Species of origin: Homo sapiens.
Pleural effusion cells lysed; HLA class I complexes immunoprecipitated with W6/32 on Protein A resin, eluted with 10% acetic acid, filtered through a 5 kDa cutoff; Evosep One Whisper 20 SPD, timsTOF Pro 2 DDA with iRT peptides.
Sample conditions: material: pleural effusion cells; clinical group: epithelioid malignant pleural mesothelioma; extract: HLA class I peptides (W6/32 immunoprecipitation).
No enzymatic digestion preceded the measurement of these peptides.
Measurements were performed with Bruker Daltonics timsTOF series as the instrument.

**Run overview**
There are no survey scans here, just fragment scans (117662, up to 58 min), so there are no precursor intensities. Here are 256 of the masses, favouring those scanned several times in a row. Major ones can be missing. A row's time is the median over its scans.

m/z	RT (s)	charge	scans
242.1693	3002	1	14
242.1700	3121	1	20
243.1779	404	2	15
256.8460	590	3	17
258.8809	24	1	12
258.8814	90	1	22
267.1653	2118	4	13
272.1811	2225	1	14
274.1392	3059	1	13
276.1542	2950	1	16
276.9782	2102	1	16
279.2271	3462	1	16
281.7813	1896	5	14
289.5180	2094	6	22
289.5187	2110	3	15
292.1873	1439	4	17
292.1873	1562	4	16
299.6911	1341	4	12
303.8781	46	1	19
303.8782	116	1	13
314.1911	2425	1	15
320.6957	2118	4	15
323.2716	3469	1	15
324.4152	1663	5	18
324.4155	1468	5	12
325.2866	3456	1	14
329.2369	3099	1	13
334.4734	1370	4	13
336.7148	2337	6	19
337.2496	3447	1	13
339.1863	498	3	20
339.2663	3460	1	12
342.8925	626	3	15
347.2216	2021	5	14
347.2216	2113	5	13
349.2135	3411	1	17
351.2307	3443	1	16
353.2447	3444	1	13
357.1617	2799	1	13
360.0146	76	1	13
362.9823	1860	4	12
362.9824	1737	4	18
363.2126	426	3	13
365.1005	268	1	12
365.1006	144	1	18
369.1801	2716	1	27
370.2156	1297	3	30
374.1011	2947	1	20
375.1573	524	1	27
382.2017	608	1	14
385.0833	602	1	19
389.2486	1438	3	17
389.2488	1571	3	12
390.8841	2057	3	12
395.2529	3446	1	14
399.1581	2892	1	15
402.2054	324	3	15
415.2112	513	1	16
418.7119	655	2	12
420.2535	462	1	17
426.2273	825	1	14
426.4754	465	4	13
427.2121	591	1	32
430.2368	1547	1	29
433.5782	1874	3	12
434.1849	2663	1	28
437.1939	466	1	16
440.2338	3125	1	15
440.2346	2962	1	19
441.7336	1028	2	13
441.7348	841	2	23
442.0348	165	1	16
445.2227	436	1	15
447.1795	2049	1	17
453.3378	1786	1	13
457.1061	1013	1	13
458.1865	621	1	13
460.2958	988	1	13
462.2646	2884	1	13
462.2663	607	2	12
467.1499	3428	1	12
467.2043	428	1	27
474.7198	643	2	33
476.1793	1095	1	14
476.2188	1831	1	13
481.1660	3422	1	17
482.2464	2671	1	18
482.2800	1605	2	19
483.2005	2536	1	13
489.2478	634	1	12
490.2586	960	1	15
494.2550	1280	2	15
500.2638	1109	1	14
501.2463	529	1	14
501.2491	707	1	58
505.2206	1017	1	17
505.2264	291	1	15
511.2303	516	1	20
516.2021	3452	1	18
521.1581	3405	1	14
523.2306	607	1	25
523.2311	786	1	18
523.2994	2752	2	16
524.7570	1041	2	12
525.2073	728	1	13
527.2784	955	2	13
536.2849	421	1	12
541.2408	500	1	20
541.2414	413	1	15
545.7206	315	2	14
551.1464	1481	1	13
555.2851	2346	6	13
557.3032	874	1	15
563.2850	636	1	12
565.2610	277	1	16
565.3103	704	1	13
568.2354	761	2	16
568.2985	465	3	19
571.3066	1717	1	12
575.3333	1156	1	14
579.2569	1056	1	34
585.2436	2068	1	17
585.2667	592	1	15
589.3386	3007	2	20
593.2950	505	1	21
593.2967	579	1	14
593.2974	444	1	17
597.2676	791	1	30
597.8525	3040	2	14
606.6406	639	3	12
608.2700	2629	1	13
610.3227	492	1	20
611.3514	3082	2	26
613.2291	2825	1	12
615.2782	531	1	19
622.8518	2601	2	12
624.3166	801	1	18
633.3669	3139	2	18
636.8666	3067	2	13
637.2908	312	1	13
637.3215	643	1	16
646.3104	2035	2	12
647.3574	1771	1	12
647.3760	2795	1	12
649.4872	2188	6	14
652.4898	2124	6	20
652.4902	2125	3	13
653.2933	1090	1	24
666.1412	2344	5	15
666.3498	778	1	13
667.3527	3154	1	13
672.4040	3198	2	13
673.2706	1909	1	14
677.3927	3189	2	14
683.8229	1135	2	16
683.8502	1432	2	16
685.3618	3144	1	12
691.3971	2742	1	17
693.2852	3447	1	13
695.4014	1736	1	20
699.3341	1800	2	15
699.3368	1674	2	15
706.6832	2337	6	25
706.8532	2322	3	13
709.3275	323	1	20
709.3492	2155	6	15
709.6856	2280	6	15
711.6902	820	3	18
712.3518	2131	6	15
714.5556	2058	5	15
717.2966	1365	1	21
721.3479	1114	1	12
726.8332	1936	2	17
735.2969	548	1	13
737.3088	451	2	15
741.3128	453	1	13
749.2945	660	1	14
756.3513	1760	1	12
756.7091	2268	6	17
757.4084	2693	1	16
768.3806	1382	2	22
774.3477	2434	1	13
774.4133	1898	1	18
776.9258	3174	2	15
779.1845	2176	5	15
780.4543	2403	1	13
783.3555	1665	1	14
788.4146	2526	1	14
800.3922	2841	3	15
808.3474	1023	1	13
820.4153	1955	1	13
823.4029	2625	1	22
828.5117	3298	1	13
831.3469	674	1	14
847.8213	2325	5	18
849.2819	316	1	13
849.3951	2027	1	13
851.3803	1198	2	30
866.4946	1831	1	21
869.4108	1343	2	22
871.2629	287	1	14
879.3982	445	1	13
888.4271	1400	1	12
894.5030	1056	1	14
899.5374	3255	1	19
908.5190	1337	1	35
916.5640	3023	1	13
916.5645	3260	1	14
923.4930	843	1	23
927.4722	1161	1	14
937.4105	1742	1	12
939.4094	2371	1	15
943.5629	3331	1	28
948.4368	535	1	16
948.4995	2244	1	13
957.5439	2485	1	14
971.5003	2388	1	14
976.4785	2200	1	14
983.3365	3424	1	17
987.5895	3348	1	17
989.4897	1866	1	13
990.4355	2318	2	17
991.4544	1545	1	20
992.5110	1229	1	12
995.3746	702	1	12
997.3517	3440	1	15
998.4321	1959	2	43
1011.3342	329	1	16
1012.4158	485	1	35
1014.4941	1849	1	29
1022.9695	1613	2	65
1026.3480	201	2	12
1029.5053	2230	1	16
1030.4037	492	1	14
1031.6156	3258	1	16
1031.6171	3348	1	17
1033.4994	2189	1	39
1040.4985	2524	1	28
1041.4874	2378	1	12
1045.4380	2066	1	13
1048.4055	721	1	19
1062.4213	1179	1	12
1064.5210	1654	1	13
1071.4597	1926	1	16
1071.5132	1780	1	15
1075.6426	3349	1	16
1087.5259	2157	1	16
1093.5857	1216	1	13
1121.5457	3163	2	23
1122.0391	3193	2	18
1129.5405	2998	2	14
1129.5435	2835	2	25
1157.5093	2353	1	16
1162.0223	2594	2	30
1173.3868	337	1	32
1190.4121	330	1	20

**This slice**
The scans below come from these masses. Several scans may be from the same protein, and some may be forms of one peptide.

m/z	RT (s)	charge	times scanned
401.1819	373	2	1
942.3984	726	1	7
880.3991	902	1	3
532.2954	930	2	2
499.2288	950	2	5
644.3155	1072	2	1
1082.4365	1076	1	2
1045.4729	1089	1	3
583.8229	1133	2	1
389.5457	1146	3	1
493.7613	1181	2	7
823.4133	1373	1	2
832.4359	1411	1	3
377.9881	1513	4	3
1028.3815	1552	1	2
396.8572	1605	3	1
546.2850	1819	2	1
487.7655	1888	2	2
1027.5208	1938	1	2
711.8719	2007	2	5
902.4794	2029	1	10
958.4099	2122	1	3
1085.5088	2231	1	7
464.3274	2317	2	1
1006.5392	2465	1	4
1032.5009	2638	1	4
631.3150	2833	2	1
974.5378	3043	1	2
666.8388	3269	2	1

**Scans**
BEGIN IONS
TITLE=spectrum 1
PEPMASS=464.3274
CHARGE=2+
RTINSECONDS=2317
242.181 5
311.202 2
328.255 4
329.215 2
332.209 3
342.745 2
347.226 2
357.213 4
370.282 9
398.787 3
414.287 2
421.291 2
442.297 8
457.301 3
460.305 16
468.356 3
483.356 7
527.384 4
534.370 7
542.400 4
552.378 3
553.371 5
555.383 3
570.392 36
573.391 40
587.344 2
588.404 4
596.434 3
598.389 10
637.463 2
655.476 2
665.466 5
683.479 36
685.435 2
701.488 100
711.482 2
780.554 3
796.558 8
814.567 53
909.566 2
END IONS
Interpretation: ILKLKSLL - tentative; alternatively ILLKSKLL - speculative
Source protein: Protein bicaudal D homolog 2 (BICD2, Q8TD16) (or a close relative), if the peptide is right
Peaks accounted for (top candidate): y3+ 332.209, y4+ 460.305, y5+ 573.391, y6+ 701.488, y7+ 814.567, b4+ 468.356, b5+ 596.434, b6+ 683.479, b7+ 796.558, b7++ 398.787, y4-H2O+ 442.297, y5-H2O+ 555.383, y6-NH3++ 342.745, b6-H2O+ 665.466, a6+ 655.476, int. LK 242.181, int. LKS-H2O 311.202, int. LKS 329.215, int. KLK 370.282, int. LKLK 483.356

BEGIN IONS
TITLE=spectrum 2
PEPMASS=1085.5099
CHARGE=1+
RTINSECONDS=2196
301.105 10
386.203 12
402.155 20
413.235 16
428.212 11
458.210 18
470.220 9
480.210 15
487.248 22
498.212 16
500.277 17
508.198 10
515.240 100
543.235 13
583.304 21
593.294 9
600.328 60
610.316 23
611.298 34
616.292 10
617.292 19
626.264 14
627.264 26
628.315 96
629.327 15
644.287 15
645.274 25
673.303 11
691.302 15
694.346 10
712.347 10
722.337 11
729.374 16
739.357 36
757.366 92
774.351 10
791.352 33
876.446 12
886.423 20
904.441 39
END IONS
Interpretation: ITDQGIEFY - good
Source protein: Regulator of MON1-CCZ1 complex (RMC1, Q96DM3)
Peaks accounted for: b4+ 458.210, b5+ 515.240, b6+ 628.315, b7+ 757.366, b8+ 904.441, b5-NH3+ 498.212, b6-H2O+ 610.316, b6-NH3+ 611.298, b7-H2O+ 739.357, b8-H2O+ 886.423, a5+ 487.248, a6+ 600.328, a7+ 729.374, a8+ 876.446, int. TDQG 402.155, int. QGIE 428.212, b6+ M+1 629.327

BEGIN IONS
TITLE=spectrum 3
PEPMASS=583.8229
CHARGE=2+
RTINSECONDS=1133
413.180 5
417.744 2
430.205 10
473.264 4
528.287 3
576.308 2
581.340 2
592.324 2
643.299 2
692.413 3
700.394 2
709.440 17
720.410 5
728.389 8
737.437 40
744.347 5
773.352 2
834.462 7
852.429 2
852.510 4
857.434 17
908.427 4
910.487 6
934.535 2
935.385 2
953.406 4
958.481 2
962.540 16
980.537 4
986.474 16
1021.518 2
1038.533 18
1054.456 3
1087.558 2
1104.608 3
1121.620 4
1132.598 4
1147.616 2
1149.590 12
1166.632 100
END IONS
Interpretation: KQNRPIPQW - firm
Source protein: Putative ribosomal protein eL39-like 5 (RPL39P5, Q59GN2) (or a close relative)
Peaks accounted for: y3+ 430.205, y7+ 910.487, y8+ 1038.533, b6+ 737.437, b7+ 834.462, b7++ 417.744, b8+ 962.540, y3-NH3+ 413.180, y8-NH3+ 1021.518, b6-NH3+ 720.410, b8-NH3++ 473.264, a6+ 709.440, a8+ 934.535, prec+ 1166.632
Probable second peptide in the scan: LTDRELEEY (2+, m/z 584.28): b6+ 728.389, b7+ 857.434, y7+ 953.406, b8+ 986.474, y8+ 1054.456

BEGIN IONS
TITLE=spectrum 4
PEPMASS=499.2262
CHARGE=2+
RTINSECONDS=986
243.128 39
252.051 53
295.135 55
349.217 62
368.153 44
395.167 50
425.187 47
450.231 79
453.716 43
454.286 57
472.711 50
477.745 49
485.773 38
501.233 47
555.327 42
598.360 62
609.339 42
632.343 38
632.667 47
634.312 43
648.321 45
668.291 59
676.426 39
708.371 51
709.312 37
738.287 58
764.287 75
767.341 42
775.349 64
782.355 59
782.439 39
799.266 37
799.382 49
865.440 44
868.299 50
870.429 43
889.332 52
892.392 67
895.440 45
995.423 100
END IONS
Interpretation: not identified

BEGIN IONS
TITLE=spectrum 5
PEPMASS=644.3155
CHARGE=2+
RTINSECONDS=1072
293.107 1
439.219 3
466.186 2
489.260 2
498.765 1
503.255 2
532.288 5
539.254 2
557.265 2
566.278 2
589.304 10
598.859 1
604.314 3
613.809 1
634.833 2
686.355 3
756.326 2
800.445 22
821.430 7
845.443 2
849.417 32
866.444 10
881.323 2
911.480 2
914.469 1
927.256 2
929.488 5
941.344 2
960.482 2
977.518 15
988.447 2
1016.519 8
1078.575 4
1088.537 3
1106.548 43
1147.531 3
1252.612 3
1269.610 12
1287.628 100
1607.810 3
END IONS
Interpretation: RVFEGPYKEY - firm
Source protein: Semaphorin-4C (SEMA4C, Q9C0C4)
Peaks accounted for: y3+ 439.219, y6+ 756.326, y9++ 566.278, b4+ 532.288, b5+ 589.304, b6+ 686.355, b7+ 849.417, b8+ 977.518, b8++ 489.260, b9+ 1106.548, y2-H2O+ 293.107, y9-H2O++ 557.265, b8-NH3+ 960.482, b9-H2O+ 1088.537, a7+ 821.430, prec+ 1287.628

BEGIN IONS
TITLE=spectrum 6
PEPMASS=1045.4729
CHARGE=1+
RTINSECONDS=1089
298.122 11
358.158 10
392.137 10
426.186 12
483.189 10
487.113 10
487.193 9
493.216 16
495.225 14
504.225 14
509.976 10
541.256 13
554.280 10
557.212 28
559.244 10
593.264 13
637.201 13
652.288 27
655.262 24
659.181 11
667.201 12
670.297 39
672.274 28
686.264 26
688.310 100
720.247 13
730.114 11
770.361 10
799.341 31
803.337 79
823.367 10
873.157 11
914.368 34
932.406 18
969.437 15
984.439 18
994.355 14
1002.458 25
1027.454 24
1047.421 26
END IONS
Interpretation: IEDPSQEDL - good
Source protein: Formin-binding protein 4 (FNBP4, Q8N3X1)
Peaks accounted for: y4+ 504.225, y6+ 688.310, y7+ 803.337, b3+ 358.158, b6+ 670.297, b7+ 799.341, b8+ 914.368, b6-H2O+ 652.288, prec-H2O+ 1027.454, int. PSQED 557.212

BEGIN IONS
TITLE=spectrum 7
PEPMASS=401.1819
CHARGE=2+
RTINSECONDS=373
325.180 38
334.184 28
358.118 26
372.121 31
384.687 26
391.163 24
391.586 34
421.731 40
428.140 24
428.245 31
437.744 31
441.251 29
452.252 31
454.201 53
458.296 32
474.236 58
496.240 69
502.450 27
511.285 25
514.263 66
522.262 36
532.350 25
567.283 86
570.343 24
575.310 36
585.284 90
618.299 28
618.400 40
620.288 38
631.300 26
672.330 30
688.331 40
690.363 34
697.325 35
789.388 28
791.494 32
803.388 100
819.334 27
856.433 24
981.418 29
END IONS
Interpretation: not identified

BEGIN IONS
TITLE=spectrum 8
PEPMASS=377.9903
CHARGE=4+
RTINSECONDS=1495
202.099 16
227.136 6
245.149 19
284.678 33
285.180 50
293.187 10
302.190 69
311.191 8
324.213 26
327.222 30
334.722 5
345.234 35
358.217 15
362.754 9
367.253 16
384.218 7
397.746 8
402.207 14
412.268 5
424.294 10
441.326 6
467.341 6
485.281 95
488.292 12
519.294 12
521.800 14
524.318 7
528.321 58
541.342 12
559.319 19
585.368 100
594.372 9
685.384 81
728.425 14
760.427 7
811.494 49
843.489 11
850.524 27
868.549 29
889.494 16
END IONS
Interpretation: not identified

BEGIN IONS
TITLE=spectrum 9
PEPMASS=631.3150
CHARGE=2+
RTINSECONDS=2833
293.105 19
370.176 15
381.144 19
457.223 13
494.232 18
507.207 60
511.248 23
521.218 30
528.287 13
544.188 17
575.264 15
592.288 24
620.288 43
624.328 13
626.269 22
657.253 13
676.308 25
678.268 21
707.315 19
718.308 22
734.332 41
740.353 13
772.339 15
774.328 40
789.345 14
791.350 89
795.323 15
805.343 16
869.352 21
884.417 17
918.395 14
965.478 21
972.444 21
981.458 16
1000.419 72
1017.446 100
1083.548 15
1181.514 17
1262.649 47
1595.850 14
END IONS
Interpretation: YEVDINGPEIL - firm
Source protein: Protein bicaudal D homolog 2 (BICD2, Q8TD16)
Peaks accounted for: b4+ 507.207, b5+ 620.288, b6+ 734.332, b7+ 791.350, b9+ 1017.446, y6-H2O+ 624.328, b7-NH3+ 774.328, b9-NH3+ 1000.419, a5+ 592.288, int. EVDI 457.223

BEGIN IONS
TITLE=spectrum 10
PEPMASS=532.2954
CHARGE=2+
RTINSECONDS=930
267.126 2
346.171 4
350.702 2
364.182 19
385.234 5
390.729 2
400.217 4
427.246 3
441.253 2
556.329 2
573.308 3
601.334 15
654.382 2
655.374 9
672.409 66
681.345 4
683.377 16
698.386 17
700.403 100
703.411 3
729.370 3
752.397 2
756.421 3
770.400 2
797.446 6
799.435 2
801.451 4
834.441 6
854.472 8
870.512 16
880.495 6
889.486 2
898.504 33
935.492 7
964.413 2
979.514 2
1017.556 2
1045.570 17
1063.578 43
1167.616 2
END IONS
Interpretation: KTRTNVPTF - firm
Source protein: S100P-binding protein (S100PBP, Q96BU1)
Peaks accounted for: y2+ 267.126, y3+ 364.182, y7+ 834.441, y8+ 935.492, b5+ 601.334, b6+ 700.403, b6++ 350.702, b7+ 797.446, b8+ 898.504, y3-H2O+ 346.171, b6-NH3+ 683.377, b7-NH3++ 390.729, b8-H2O+ 880.495, b8-NH3++ 441.253, a6+ 672.409, a8+ 870.512, prec+ 1063.578

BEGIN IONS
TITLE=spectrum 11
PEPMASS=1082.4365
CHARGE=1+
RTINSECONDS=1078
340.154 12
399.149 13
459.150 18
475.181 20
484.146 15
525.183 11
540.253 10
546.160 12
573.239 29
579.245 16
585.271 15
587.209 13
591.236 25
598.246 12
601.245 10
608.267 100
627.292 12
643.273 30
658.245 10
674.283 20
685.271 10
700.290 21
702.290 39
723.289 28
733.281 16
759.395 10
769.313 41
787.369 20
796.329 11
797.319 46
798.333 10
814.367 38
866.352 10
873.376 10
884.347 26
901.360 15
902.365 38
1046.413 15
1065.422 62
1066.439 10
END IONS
Interpretation: IMDDPAGNSY - firm
Source protein: Zinc finger protein ZPR1 (ZPR1, O75312)
Peaks accounted for: y6+ 608.267, y7+ 723.289, b4+ 475.181, b6+ 643.273, b7+ 700.290, b9+ 901.360, y6-NH3+ 591.236, b8-H2O+ 796.329, b8-NH3+ 797.319, b9-NH3+ 884.347, a9+ 873.376, prec-NH3+ 1065.422, int. PAGN 340.154, int. DDPA 399.149, int. MDDP 459.150, b8-NH3+ M+1 798.333, prec-NH3+ M+1 1066.439

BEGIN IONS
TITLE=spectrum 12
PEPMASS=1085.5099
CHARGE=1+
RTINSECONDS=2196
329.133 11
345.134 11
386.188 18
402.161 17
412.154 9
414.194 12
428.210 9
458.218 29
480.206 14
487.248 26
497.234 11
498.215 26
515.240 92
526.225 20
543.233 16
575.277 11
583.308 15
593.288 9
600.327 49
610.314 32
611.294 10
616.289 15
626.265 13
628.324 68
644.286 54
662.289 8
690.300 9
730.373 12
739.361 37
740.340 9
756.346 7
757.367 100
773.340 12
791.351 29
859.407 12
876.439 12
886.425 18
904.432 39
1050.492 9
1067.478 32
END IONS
The same precursor as scan 2 and at about the same time. The peaks in common include scan 2's b4+, b5+, b6+, b7+ and b8+.
Interpretation: ITDQGIEFY - firm
Source protein: Regulator of MON1-CCZ1 complex (RMC1, Q96DM3)
Peaks accounted for: y6+ 756.346, b4+ 458.218, b5+ 515.240, b6+ 628.324, b7+ 757.367, b8+ 904.432, b5-H2O+ 497.234, b5-NH3+ 498.215, b6-H2O+ 610.314, b6-NH3+ 611.294, b7-H2O+ 739.361, b7-NH3+ 740.340, b8-H2O+ 886.425, a5+ 487.248, a6+ 600.327, a8+ 876.439, int. TDQ 345.134, int. TDQG 402.161, int. DQGI 414.194, int. QGIE 428.210

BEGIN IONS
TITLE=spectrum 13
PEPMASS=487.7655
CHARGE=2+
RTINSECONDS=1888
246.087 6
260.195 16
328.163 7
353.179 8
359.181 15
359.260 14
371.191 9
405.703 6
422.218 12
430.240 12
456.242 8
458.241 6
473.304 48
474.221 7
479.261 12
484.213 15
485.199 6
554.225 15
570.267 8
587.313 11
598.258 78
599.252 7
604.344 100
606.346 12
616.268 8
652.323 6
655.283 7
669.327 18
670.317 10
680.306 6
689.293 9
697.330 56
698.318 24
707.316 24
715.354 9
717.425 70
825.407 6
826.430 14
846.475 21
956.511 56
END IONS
Interpretation: QELMNVKL - firm
Source protein: Keratin, type II cytoskeletal 8 (KRT8, P05787) (or a close relative)
Peaks accounted for: y2+ 260.195, y3+ 359.260, y4+ 473.304, y5+ 604.344, y6+ 717.425, y7+ 846.475, b3+ 371.191, b5+ 616.268, b6+ 715.354, b7++ 422.218, y5-NH3+ 587.313, b3-H2O+ 353.179, b4-H2O+ 484.213, b4-NH3+ 485.199, b5-H2O+ 598.258, b5-NH3+ 599.252, b6-H2O+ 697.330, b6-NH3+ 698.318, b7-H2O+ 825.407, prec-NH3++ 479.261, int. MN 246.087, int. LMNV 458.241

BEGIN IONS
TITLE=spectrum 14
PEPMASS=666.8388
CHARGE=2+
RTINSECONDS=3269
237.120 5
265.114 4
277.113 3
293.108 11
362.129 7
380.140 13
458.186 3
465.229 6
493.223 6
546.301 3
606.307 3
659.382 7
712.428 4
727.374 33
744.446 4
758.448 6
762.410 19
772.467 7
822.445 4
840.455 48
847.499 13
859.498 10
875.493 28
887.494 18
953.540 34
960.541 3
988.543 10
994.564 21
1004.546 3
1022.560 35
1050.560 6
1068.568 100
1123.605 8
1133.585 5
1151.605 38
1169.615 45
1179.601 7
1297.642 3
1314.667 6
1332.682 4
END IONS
Interpretation: YTDLLRLFEY - firm
Source protein: Serine/threonine-protein phosphatase PP1-beta catalytic subunit (PPP1CB, P62140)
Peaks accounted for: y3+ 458.186, y5+ 727.374, y6+ 840.455, y7+ 953.540, y8+ 1068.568, y9+ 1169.615, b2+ 265.114, b3+ 380.140, b4+ 493.223, b5+ 606.307, b6+ 762.410, b7+ 875.493, b8+ 1022.560, b9+ 1151.605, y2-H2O+ 293.108, y6-H2O+ 822.445, y8-H2O+ 1050.560, b3-H2O+ 362.129, b8-H2O+ 1004.546, b9-H2O+ 1133.585, a2+ 237.120, a4+ 465.229, a7+ 847.499, a8+ 994.564, a9+ 1123.605, prec+ 1332.682, int. FE 277.113, int. RLFE 546.301

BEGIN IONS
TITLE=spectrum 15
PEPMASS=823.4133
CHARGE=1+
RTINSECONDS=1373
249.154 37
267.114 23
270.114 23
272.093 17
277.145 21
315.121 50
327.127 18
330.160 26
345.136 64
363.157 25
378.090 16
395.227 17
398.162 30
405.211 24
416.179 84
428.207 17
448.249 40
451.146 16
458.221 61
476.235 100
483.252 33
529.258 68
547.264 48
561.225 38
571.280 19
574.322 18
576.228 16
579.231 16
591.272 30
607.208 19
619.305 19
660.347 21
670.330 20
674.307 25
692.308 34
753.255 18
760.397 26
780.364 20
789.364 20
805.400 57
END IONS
Interpretation: YIAGADTI - firm
Source protein: TATA-binding protein-associated factor 172 (BTAF1, O14981)
Peaks accounted for: y6+ 547.264, y7+ 660.347, b2+ 277.145, b4+ 405.211, b5+ 476.235, b6+ 591.272, b7+ 692.308, y3-H2O+ 330.160, y5-H2O+ 458.221, y6-H2O+ 529.258, b7-H2O+ 674.307, a2+ 249.154, a5+ 448.249, prec-H2O+ 805.400, int. AGAD 315.121, int. GADT 345.136

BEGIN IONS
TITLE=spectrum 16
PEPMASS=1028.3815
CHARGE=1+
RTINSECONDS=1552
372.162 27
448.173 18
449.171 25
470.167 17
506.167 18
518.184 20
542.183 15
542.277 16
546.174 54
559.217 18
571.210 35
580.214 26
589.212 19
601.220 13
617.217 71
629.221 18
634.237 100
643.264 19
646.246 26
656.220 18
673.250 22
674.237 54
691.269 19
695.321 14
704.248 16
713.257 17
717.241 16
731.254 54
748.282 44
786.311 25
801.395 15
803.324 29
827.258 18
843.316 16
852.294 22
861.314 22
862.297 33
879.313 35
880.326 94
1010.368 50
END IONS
Interpretation: GEFDNAGGMM - firm
Source protein: Serine/threonine-protein phosphatase PP1-beta catalytic subunit (PPP1CB, P62140)
Peaks accounted for: y6+ 580.214, b4+ 449.171, b6+ 634.237, b7+ 691.269, b8+ 748.282, b9+ 879.313, b5-NH3+ 546.174, b6-NH3+ 617.217, b7-H2O+ 673.250, b7-NH3+ 674.237, b8-NH3+ 731.254, b9-H2O+ 861.314, b9-NH3+ 862.297, prec-H2O+ 1010.368, int. FDNA 448.173

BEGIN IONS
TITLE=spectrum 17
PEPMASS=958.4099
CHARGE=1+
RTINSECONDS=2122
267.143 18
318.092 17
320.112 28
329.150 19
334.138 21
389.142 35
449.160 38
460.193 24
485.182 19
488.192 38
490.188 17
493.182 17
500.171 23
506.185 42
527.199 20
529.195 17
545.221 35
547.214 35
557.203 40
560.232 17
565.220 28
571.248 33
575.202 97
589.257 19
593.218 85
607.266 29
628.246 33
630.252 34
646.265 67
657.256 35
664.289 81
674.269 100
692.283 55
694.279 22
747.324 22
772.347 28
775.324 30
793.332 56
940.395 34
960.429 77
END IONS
Interpretation: GEFDGSVTF - firm
Source protein: Regulator of MON1-CCZ1 complex (RMC1, Q96DM3)
Peaks accounted for: y7+ 772.347, b3+ 334.138, b4+ 449.160, b5+ 506.185, b6+ 593.218, b7+ 692.283, b8+ 793.332, y6-H2O+ 607.266, b6-H2O+ 575.202, b7-H2O+ 674.269, b8-H2O+ 775.324, a6+ 565.220, a7+ 664.289, prec-H2O+ 940.395

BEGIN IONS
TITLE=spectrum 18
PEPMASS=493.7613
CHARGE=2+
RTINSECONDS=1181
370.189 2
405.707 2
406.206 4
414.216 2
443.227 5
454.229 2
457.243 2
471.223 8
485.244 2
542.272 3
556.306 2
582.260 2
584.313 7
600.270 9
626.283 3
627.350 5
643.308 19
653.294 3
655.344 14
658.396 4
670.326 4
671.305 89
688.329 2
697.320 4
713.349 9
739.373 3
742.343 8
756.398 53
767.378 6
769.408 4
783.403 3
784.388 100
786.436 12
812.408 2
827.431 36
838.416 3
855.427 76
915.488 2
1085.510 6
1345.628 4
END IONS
Interpretation: AEQRGELAL - tentative; alternatively AEQRGELAI - tentative
Source protein: Keratin, type II cytoskeletal 8 (KRT8, P05787) (or a close relative)
Peaks accounted for (top candidate): y6+ 658.396, y7+ 786.436, y8+ 915.488, b4+ 485.244, b5+ 542.272, b6+ 671.305, b7+ 784.388, b8+ 855.427, y7-NH3+ 769.408, b6-H2O+ 653.294, b7-NH3+ 767.378, b8-NH3+ 838.416, a4+ 457.243, a6+ 643.308, a7+ 756.398, a8+ 827.431, int. EQRG 471.223

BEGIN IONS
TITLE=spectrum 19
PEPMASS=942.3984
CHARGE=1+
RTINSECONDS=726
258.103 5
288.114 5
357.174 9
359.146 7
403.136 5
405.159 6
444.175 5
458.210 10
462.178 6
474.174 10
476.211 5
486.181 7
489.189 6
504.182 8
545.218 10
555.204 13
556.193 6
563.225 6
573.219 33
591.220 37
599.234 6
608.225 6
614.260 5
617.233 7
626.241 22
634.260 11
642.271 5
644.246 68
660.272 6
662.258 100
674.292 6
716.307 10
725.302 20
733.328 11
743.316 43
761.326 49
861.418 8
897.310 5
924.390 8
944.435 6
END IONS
Interpretation: STDTGEAVY - firm
Source protein: Tectonic-like complex member MKS1 (MKS1, Q9NXB0)
Peaks accounted for: b4+ 405.159, b5+ 462.178, b6+ 591.220, b7+ 662.258, b8+ 761.326, b7-H2O+ 644.246, b8-H2O+ 743.316, a6+ 563.225, a7+ 634.260, a8+ 733.328, prec-H2O+ 924.390, int. GEA 258.103, int. TGE 288.114, int. GEAV 357.174

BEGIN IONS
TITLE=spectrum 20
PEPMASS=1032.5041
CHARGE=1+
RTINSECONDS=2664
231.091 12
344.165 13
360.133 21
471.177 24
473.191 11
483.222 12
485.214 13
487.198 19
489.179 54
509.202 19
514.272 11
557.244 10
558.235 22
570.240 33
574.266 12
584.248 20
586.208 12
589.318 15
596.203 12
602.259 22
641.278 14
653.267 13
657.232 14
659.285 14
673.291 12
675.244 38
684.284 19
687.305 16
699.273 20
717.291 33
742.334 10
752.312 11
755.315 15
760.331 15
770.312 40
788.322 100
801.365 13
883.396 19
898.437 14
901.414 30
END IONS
Interpretation: TEEEIDALL - firm
Source protein: S100P-binding protein (S100PBP, Q96BU1)
Peaks accounted for: b2+ 231.091, b3+ 360.133, b4+ 489.179, b5+ 602.259, b6+ 717.291, b7+ 788.322, b8+ 901.414, b4-H2O+ 471.177, b5-H2O+ 584.248, b6-H2O+ 699.273, b7-H2O+ 770.312, b8-H2O+ 883.396, a5+ 574.266, a7+ 760.331, int. EEID 487.198

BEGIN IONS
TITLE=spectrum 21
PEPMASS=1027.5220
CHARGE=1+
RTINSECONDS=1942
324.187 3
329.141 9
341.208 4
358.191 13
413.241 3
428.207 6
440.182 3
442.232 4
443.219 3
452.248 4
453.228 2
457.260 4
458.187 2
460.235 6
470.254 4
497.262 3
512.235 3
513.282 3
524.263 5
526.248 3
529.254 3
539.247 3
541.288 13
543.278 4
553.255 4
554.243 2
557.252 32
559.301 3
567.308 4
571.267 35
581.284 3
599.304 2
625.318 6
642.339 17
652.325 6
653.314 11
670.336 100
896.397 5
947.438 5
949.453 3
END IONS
Interpretation: IEAEQVPEL - fair; alternatively GLVDGEVPEL - speculative; alternatively NEVVEVPEI - speculative
Source protein: Proteasome adapter and scaffold protein ECM29 (ECPAS, Q5VYK3), if the peptide is right
Peaks accounted for (top candidate): y3+ 358.191, y4+ 457.260, b4+ 443.219, b5+ 571.267, b6+ 670.336, y5-H2O+ 567.308, b5-H2O+ 553.255, b5-NH3+ 554.243, b6-H2O+ 652.325, b6-NH3+ 653.314, a5+ 543.278, a6+ 642.339, int. AEQ 329.141, int. AEQV 428.207, int. EAEQ 458.187

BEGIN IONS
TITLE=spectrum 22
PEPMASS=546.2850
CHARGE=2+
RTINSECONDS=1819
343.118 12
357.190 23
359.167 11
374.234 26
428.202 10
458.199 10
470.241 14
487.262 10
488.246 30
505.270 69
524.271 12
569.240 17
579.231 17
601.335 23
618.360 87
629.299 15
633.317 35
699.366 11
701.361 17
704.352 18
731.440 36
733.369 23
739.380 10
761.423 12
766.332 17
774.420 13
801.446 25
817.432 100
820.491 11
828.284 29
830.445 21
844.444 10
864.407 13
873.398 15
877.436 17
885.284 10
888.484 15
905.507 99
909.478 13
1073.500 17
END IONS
Interpretation: GESSLIMNKL - firm
Source protein: Zinc finger and BTB domain-containing protein 10 (ZBTB10, Q96DT7)
Peaks accounted for: y3+ 374.234, y4+ 505.270, y5+ 618.360, y6+ 731.440, y8+ 905.507, y4-H2O+ 487.262, y4-NH3+ 488.246, y5-NH3+ 601.335, y7-NH3+ 801.446, y8-NH3+ 888.484, b4-H2O+ 343.118, int. IMN 359.167

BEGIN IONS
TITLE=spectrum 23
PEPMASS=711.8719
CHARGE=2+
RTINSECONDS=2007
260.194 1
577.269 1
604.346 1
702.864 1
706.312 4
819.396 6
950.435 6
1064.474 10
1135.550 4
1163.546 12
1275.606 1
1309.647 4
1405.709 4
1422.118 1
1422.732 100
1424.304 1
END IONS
Compared with scan 13, this peptide measures about 448.21 Da heavier. The peaks in common include that scan's y2+ and y5+. Shifted by that mass: that scan's b3+ to 819.396 (b6+ here), b5+ to 1064.474 (b8+ here), b6+ to 1163.546 (b9+ here).
Interpretation: REYQELMNVKL - firm
Source protein: Keratin, type II cytoskeletal 8 (KRT8, P05787) (or a close relative)
Peaks accounted for: y2+ 260.194, y5+ 604.346, b4+ 577.269, b5+ 706.312, b6+ 819.396, b7+ 950.435, b8+ 1064.474, b9+ 1163.546, a9+ 1135.550, prec-H2O++ 702.864, prec+ 1422.732

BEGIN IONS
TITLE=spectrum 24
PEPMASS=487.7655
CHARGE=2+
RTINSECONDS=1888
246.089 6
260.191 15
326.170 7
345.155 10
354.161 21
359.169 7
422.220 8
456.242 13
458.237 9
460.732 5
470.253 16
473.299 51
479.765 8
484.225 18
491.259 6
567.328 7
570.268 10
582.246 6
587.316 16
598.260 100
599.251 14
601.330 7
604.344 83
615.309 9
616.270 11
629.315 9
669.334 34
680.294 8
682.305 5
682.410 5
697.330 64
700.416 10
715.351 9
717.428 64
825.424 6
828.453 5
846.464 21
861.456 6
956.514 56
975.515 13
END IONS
Same precursor as scan 13 and at about the same time. Recurring here: that scan's b5+, b6+, b7++, y2+, y4+, y5+, y6+ and y7+.
Interpretation: QELMNVKL - firm
Source protein: Keratin, type II cytoskeletal 8 (KRT8, P05787) (or a close relative)
Peaks accounted for: y2+ 260.191, y4+ 473.299, y5+ 604.344, y6+ 717.428, y7+ 846.464, b5+ 616.270, b6+ 715.351, b7++ 422.220, y5-NH3+ 587.316, y7-H2O+ 828.453, b3-NH3+ 354.161, b4-H2O+ 484.225, b5-H2O+ 598.260, b5-NH3+ 599.251, b6-H2O+ 697.330, b7-H2O+ 825.424, int. MN 246.089, int. MNV 345.155, int. LMN 359.169, int. LMNV 458.237

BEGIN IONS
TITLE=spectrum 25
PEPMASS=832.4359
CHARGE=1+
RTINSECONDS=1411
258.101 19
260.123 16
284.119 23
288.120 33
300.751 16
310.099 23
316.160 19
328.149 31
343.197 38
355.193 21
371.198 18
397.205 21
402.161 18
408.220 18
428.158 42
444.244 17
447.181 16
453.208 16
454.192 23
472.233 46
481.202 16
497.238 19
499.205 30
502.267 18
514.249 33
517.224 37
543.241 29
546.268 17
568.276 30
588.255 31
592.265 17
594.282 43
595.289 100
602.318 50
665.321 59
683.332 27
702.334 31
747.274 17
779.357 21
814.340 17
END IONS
Interpretation: GEAITSAAI - fair
Source protein: Proteasome adapter and scaffold protein ECM29 (ECPAS, Q5VYK3), if the peptide is right
Peaks accounted for: b3+ 258.101, b4+ 371.198, b5+ 472.233, y4-H2O+ 343.197, y5-H2O+ 444.244, b8-H2O+ 683.332

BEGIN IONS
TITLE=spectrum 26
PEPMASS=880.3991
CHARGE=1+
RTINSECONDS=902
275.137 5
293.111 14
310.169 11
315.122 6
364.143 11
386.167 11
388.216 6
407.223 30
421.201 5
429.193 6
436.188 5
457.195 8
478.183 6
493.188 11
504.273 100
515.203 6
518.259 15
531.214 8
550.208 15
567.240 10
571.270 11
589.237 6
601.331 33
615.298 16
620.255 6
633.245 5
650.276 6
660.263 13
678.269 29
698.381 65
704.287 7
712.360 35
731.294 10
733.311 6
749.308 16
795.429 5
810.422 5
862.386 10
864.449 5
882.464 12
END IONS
Interpretation: YEAEGQAL - firm
Source protein: Protein bicaudal D homolog 2 (BICD2, Q8TD16)
Peaks accounted for: y4+ 388.216, b2+ 293.111, b3+ 364.143, b4+ 493.188, b5+ 550.208, b6+ 678.269, b7+ 749.308, y6-NH3+ 571.270, b6-H2O+ 660.263, b7-H2O+ 731.294, a6+ 650.276, prec-H2O+ 862.386, int. EGQ 315.122, int. AEGQ 386.167

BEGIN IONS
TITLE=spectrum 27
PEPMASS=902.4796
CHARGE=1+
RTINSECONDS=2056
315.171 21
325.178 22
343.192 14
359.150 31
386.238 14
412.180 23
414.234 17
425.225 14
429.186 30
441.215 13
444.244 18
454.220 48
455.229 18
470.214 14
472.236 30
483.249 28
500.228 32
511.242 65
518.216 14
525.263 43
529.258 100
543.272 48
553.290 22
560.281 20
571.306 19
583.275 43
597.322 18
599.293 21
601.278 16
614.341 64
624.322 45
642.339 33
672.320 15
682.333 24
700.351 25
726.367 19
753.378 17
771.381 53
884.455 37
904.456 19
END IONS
Interpretation: VATAADLEL - good
Source protein: Proteasome adapter and scaffold protein ECM29 (ECPAS, Q5VYK3)
Peaks accounted for: y5+ 560.281, b4+ 343.192, b5+ 414.234, b6+ 529.258, b7+ 642.339, b8+ 771.381, b4-H2O+ 325.178, b6-H2O+ 511.242, b7-H2O+ 624.322, b8-H2O+ 753.378, a5+ 386.238, a7+ 614.341, prec-H2O+ 884.455, int. TAAD 359.150

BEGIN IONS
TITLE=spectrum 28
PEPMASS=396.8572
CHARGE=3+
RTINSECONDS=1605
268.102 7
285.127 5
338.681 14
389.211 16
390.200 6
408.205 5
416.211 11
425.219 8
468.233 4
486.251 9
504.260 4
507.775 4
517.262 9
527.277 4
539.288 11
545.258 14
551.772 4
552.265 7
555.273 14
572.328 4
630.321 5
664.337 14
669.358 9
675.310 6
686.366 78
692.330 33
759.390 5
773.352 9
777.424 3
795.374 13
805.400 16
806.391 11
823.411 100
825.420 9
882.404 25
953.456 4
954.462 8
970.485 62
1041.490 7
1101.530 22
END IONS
Interpretation: SMFHNRHLF - firm
Source protein: Protein arginine N-methyltransferase 1 (PRMT1, Q99873)
Peaks accounted for: y3+ 416.211, y4+ 572.328, y5+ 686.366, y6+ 823.411, y7+ 970.485, y8+ 1101.530, b6+ 773.352, y5-NH3+ 669.358, y6-NH3+ 806.391, y7-NH3+ 953.456, int. FH 285.127, int. HNR 408.205, int. HNRH 545.258, int. FHNR 555.273

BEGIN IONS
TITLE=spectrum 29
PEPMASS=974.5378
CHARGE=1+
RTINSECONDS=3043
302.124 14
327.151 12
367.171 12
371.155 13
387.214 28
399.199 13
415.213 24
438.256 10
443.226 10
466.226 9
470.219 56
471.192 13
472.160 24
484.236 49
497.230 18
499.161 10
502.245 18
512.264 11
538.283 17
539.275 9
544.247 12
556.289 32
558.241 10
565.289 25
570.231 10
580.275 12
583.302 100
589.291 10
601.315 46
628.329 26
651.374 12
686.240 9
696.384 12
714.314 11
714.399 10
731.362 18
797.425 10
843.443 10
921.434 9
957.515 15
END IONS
Interpretation: TEALSVIEL - good
Source protein: Proteasome adapter and scaffold protein ECM29 (ECPAS, Q5VYK3)
Peaks accounted for: b3+ 302.124, b4+ 415.213, b5+ 502.245, b6+ 601.315, b7+ 714.399, b8+ 843.443, b5-H2O+ 484.236, b6-H2O+ 583.302, b7-H2O+ 696.384, a4+ 387.214, prec-NH3+ 957.515

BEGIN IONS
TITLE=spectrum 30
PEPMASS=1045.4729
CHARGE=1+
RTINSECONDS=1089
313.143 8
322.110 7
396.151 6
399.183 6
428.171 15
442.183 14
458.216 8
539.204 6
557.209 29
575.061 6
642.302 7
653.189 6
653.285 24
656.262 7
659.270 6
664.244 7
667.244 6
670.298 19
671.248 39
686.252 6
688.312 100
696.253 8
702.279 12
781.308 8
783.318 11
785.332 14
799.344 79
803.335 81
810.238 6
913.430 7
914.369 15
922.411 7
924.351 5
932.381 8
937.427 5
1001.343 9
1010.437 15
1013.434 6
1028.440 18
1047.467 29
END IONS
The same precursor as scan 6 and at about the same time. Recurring here: scan 6's b6+, b7+, b8+, y6+ and y7+.
Interpretation: IEDPSQEDL - good
Source protein: Formin-binding protein 4 (FNBP4, Q8N3X1)
Peaks accounted for: y6+ 688.312, y7+ 803.335, y8+ 932.381, b6+ 670.298, b7+ 799.344, b8+ 914.369, y7-H2O+ 785.332, a6+ 642.302, prec-NH3+ 1028.440, int. DPSQ 428.171, int. PSQED 557.209

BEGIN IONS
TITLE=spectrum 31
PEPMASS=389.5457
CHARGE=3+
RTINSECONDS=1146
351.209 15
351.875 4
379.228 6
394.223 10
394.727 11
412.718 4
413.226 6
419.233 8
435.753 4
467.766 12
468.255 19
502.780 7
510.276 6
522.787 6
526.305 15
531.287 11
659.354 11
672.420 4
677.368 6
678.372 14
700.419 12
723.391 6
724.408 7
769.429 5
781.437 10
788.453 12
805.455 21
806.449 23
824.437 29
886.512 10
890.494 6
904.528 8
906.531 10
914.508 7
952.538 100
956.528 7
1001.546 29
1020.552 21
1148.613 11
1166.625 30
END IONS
Interpretation: DVKTRKWSF - firm
Source protein: SWI/SNF-related matrix-associated actin-dependent regulator of chromatin subfamily A-like protein 1 (SMARCAL1, Q9NZC9)
Peaks accounted for: y5+ 723.391, y6+ 824.437, y6++ 412.718, y7+ 952.538, y8++ 526.305, y8+++ 351.209, b7+ 914.508, b8+ 1001.546, y7-H2O++ 467.766, y7-NH3++ 468.255, a7+ 886.512, prec+ 1166.625

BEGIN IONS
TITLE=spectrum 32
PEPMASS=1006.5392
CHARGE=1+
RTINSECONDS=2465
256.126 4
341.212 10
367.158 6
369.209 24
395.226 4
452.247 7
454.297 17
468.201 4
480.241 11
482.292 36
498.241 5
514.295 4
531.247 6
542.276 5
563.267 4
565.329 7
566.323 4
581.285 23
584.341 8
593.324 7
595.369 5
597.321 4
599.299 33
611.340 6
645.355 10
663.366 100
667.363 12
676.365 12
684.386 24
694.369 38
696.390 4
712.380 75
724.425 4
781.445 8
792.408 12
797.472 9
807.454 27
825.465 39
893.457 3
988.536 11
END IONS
Interpretation: LTEPTGLLY - firm
Source protein: Semaphorin-4C (SEMA4C, Q9C0C4)
Peaks accounted for: y6+ 663.366, y7+ 792.408, y8+ 893.457, b5+ 542.276, b6+ 599.299, b7+ 712.380, b8+ 825.465, y6-H2O+ 645.355, b6-H2O+ 581.285, b7-H2O+ 694.369, b8-H2O+ 807.454, a7+ 684.386, a8+ 797.472, prec-H2O+ 988.536, int. PTG 256.126, int. PTGL 369.209, int. PTGLL 482.292

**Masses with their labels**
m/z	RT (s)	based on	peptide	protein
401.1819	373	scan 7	no label	-
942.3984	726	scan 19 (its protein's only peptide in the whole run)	STDTGEAVY	MKS1 (rests on one peptide)
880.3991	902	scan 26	YEAEGQAL	BICD2
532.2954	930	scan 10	KTRTNVPTF	S100PBP
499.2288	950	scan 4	no label	-
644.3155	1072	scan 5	RVFEGPYKEY	SEMA4C
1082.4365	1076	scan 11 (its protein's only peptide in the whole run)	IMDDPAGNSY	ZPR1 (rests on one peptide)
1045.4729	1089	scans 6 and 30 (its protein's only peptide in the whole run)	IEDPSQEDL	FNBP4 (rests on one peptide)
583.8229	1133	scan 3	KQNRPIPQW	RPL39P5 (or a close relative)
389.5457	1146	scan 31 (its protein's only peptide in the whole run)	DVKTRKWSF	SMARCAL1 (rests on one peptide)
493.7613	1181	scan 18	AEQRGELAL (I or L uncertain)	KRT8 (or a close relative)
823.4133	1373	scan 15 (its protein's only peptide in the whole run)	YIAGADTI	BTAF1 (rests on one peptide)
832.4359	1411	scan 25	GEAITSAAI (uncertain)	ECPAS, if the peptide is right
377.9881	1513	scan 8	no label	-
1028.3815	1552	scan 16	GEFDNAGGMM	PPP1CB
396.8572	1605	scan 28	SMFHNRHLF	PRMT1
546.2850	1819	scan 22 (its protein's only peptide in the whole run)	GESSLIMNKL	ZBTB10 (rests on one peptide)
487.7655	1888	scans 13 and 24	QELMNVKL	KRT8 (or a close relative)
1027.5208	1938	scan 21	IEAEQVPEL (uncertain)	ECPAS, if the peptide is right
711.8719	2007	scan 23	REYQELMNVKL	KRT8 (or a close relative)
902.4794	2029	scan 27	VATAADLEL	ECPAS
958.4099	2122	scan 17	GEFDGSVTF	RMC1
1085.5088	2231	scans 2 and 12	ITDQGIEFY	RMC1
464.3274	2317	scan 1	ILKLKSLL (uncertain)	BICD2 (or a close relative), if the peptide is right
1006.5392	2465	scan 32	LTEPTGLLY	SEMA4C
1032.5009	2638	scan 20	TEEEIDALL	S100PBP
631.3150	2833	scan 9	YEVDINGPEIL	BICD2
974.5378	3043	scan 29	TEALSVIEL	ECPAS
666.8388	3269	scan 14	YTDLLRLFEY	PPP1CB

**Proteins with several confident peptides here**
- Scans 2, 12 and 17: 2 peptides of Regulator of MON1-CCZ1 complex (RMC1, Q96DM3). These scans cover residues 127-135 and 294-302 of its 657 residues.
- Scans 5 and 32: 2 peptides of Semaphorin-4C (SEMA4C, Q9C0C4). These scans cover residues 58-66 and 339-348 of its 833 residues.
- Scans 9 and 26: 2 peptides of Protein bicaudal D homolog 2 (BICD2, Q8TD16). These scans cover residues 425-435 and 474-481 of its 824 residues. Scan 1 may belong here too.
- Scans 10 and 20: 2 peptides of S100P-binding protein (S100PBP, Q96BU1). These scans cover residues 54-62 and 305-313 of its 408 residues.
- Scans 13, 18, 23 and 24: 3 peptides of Keratin, type II cytoskeletal 8 (KRT8, P05787). These scans cover residues 338-346 and 372-382 of its 483 residues. 2 of the peptides could also come from a close relative.
- Scans 14 and 16: 2 peptides of Serine/threonine-protein phosphatase PP1-beta catalytic subunit (PPP1CB, P62140). These scans cover residues 68-77 and 273-282 of its 327 residues.
- Scans 27 and 29: 2 peptides of Proteasome adapter and scaffold protein ECM29 (ECPAS, Q5VYK3). These scans cover residues 276-284 and 1785-1793 of its 1845 residues. Scans 21 and 25 may belong here too.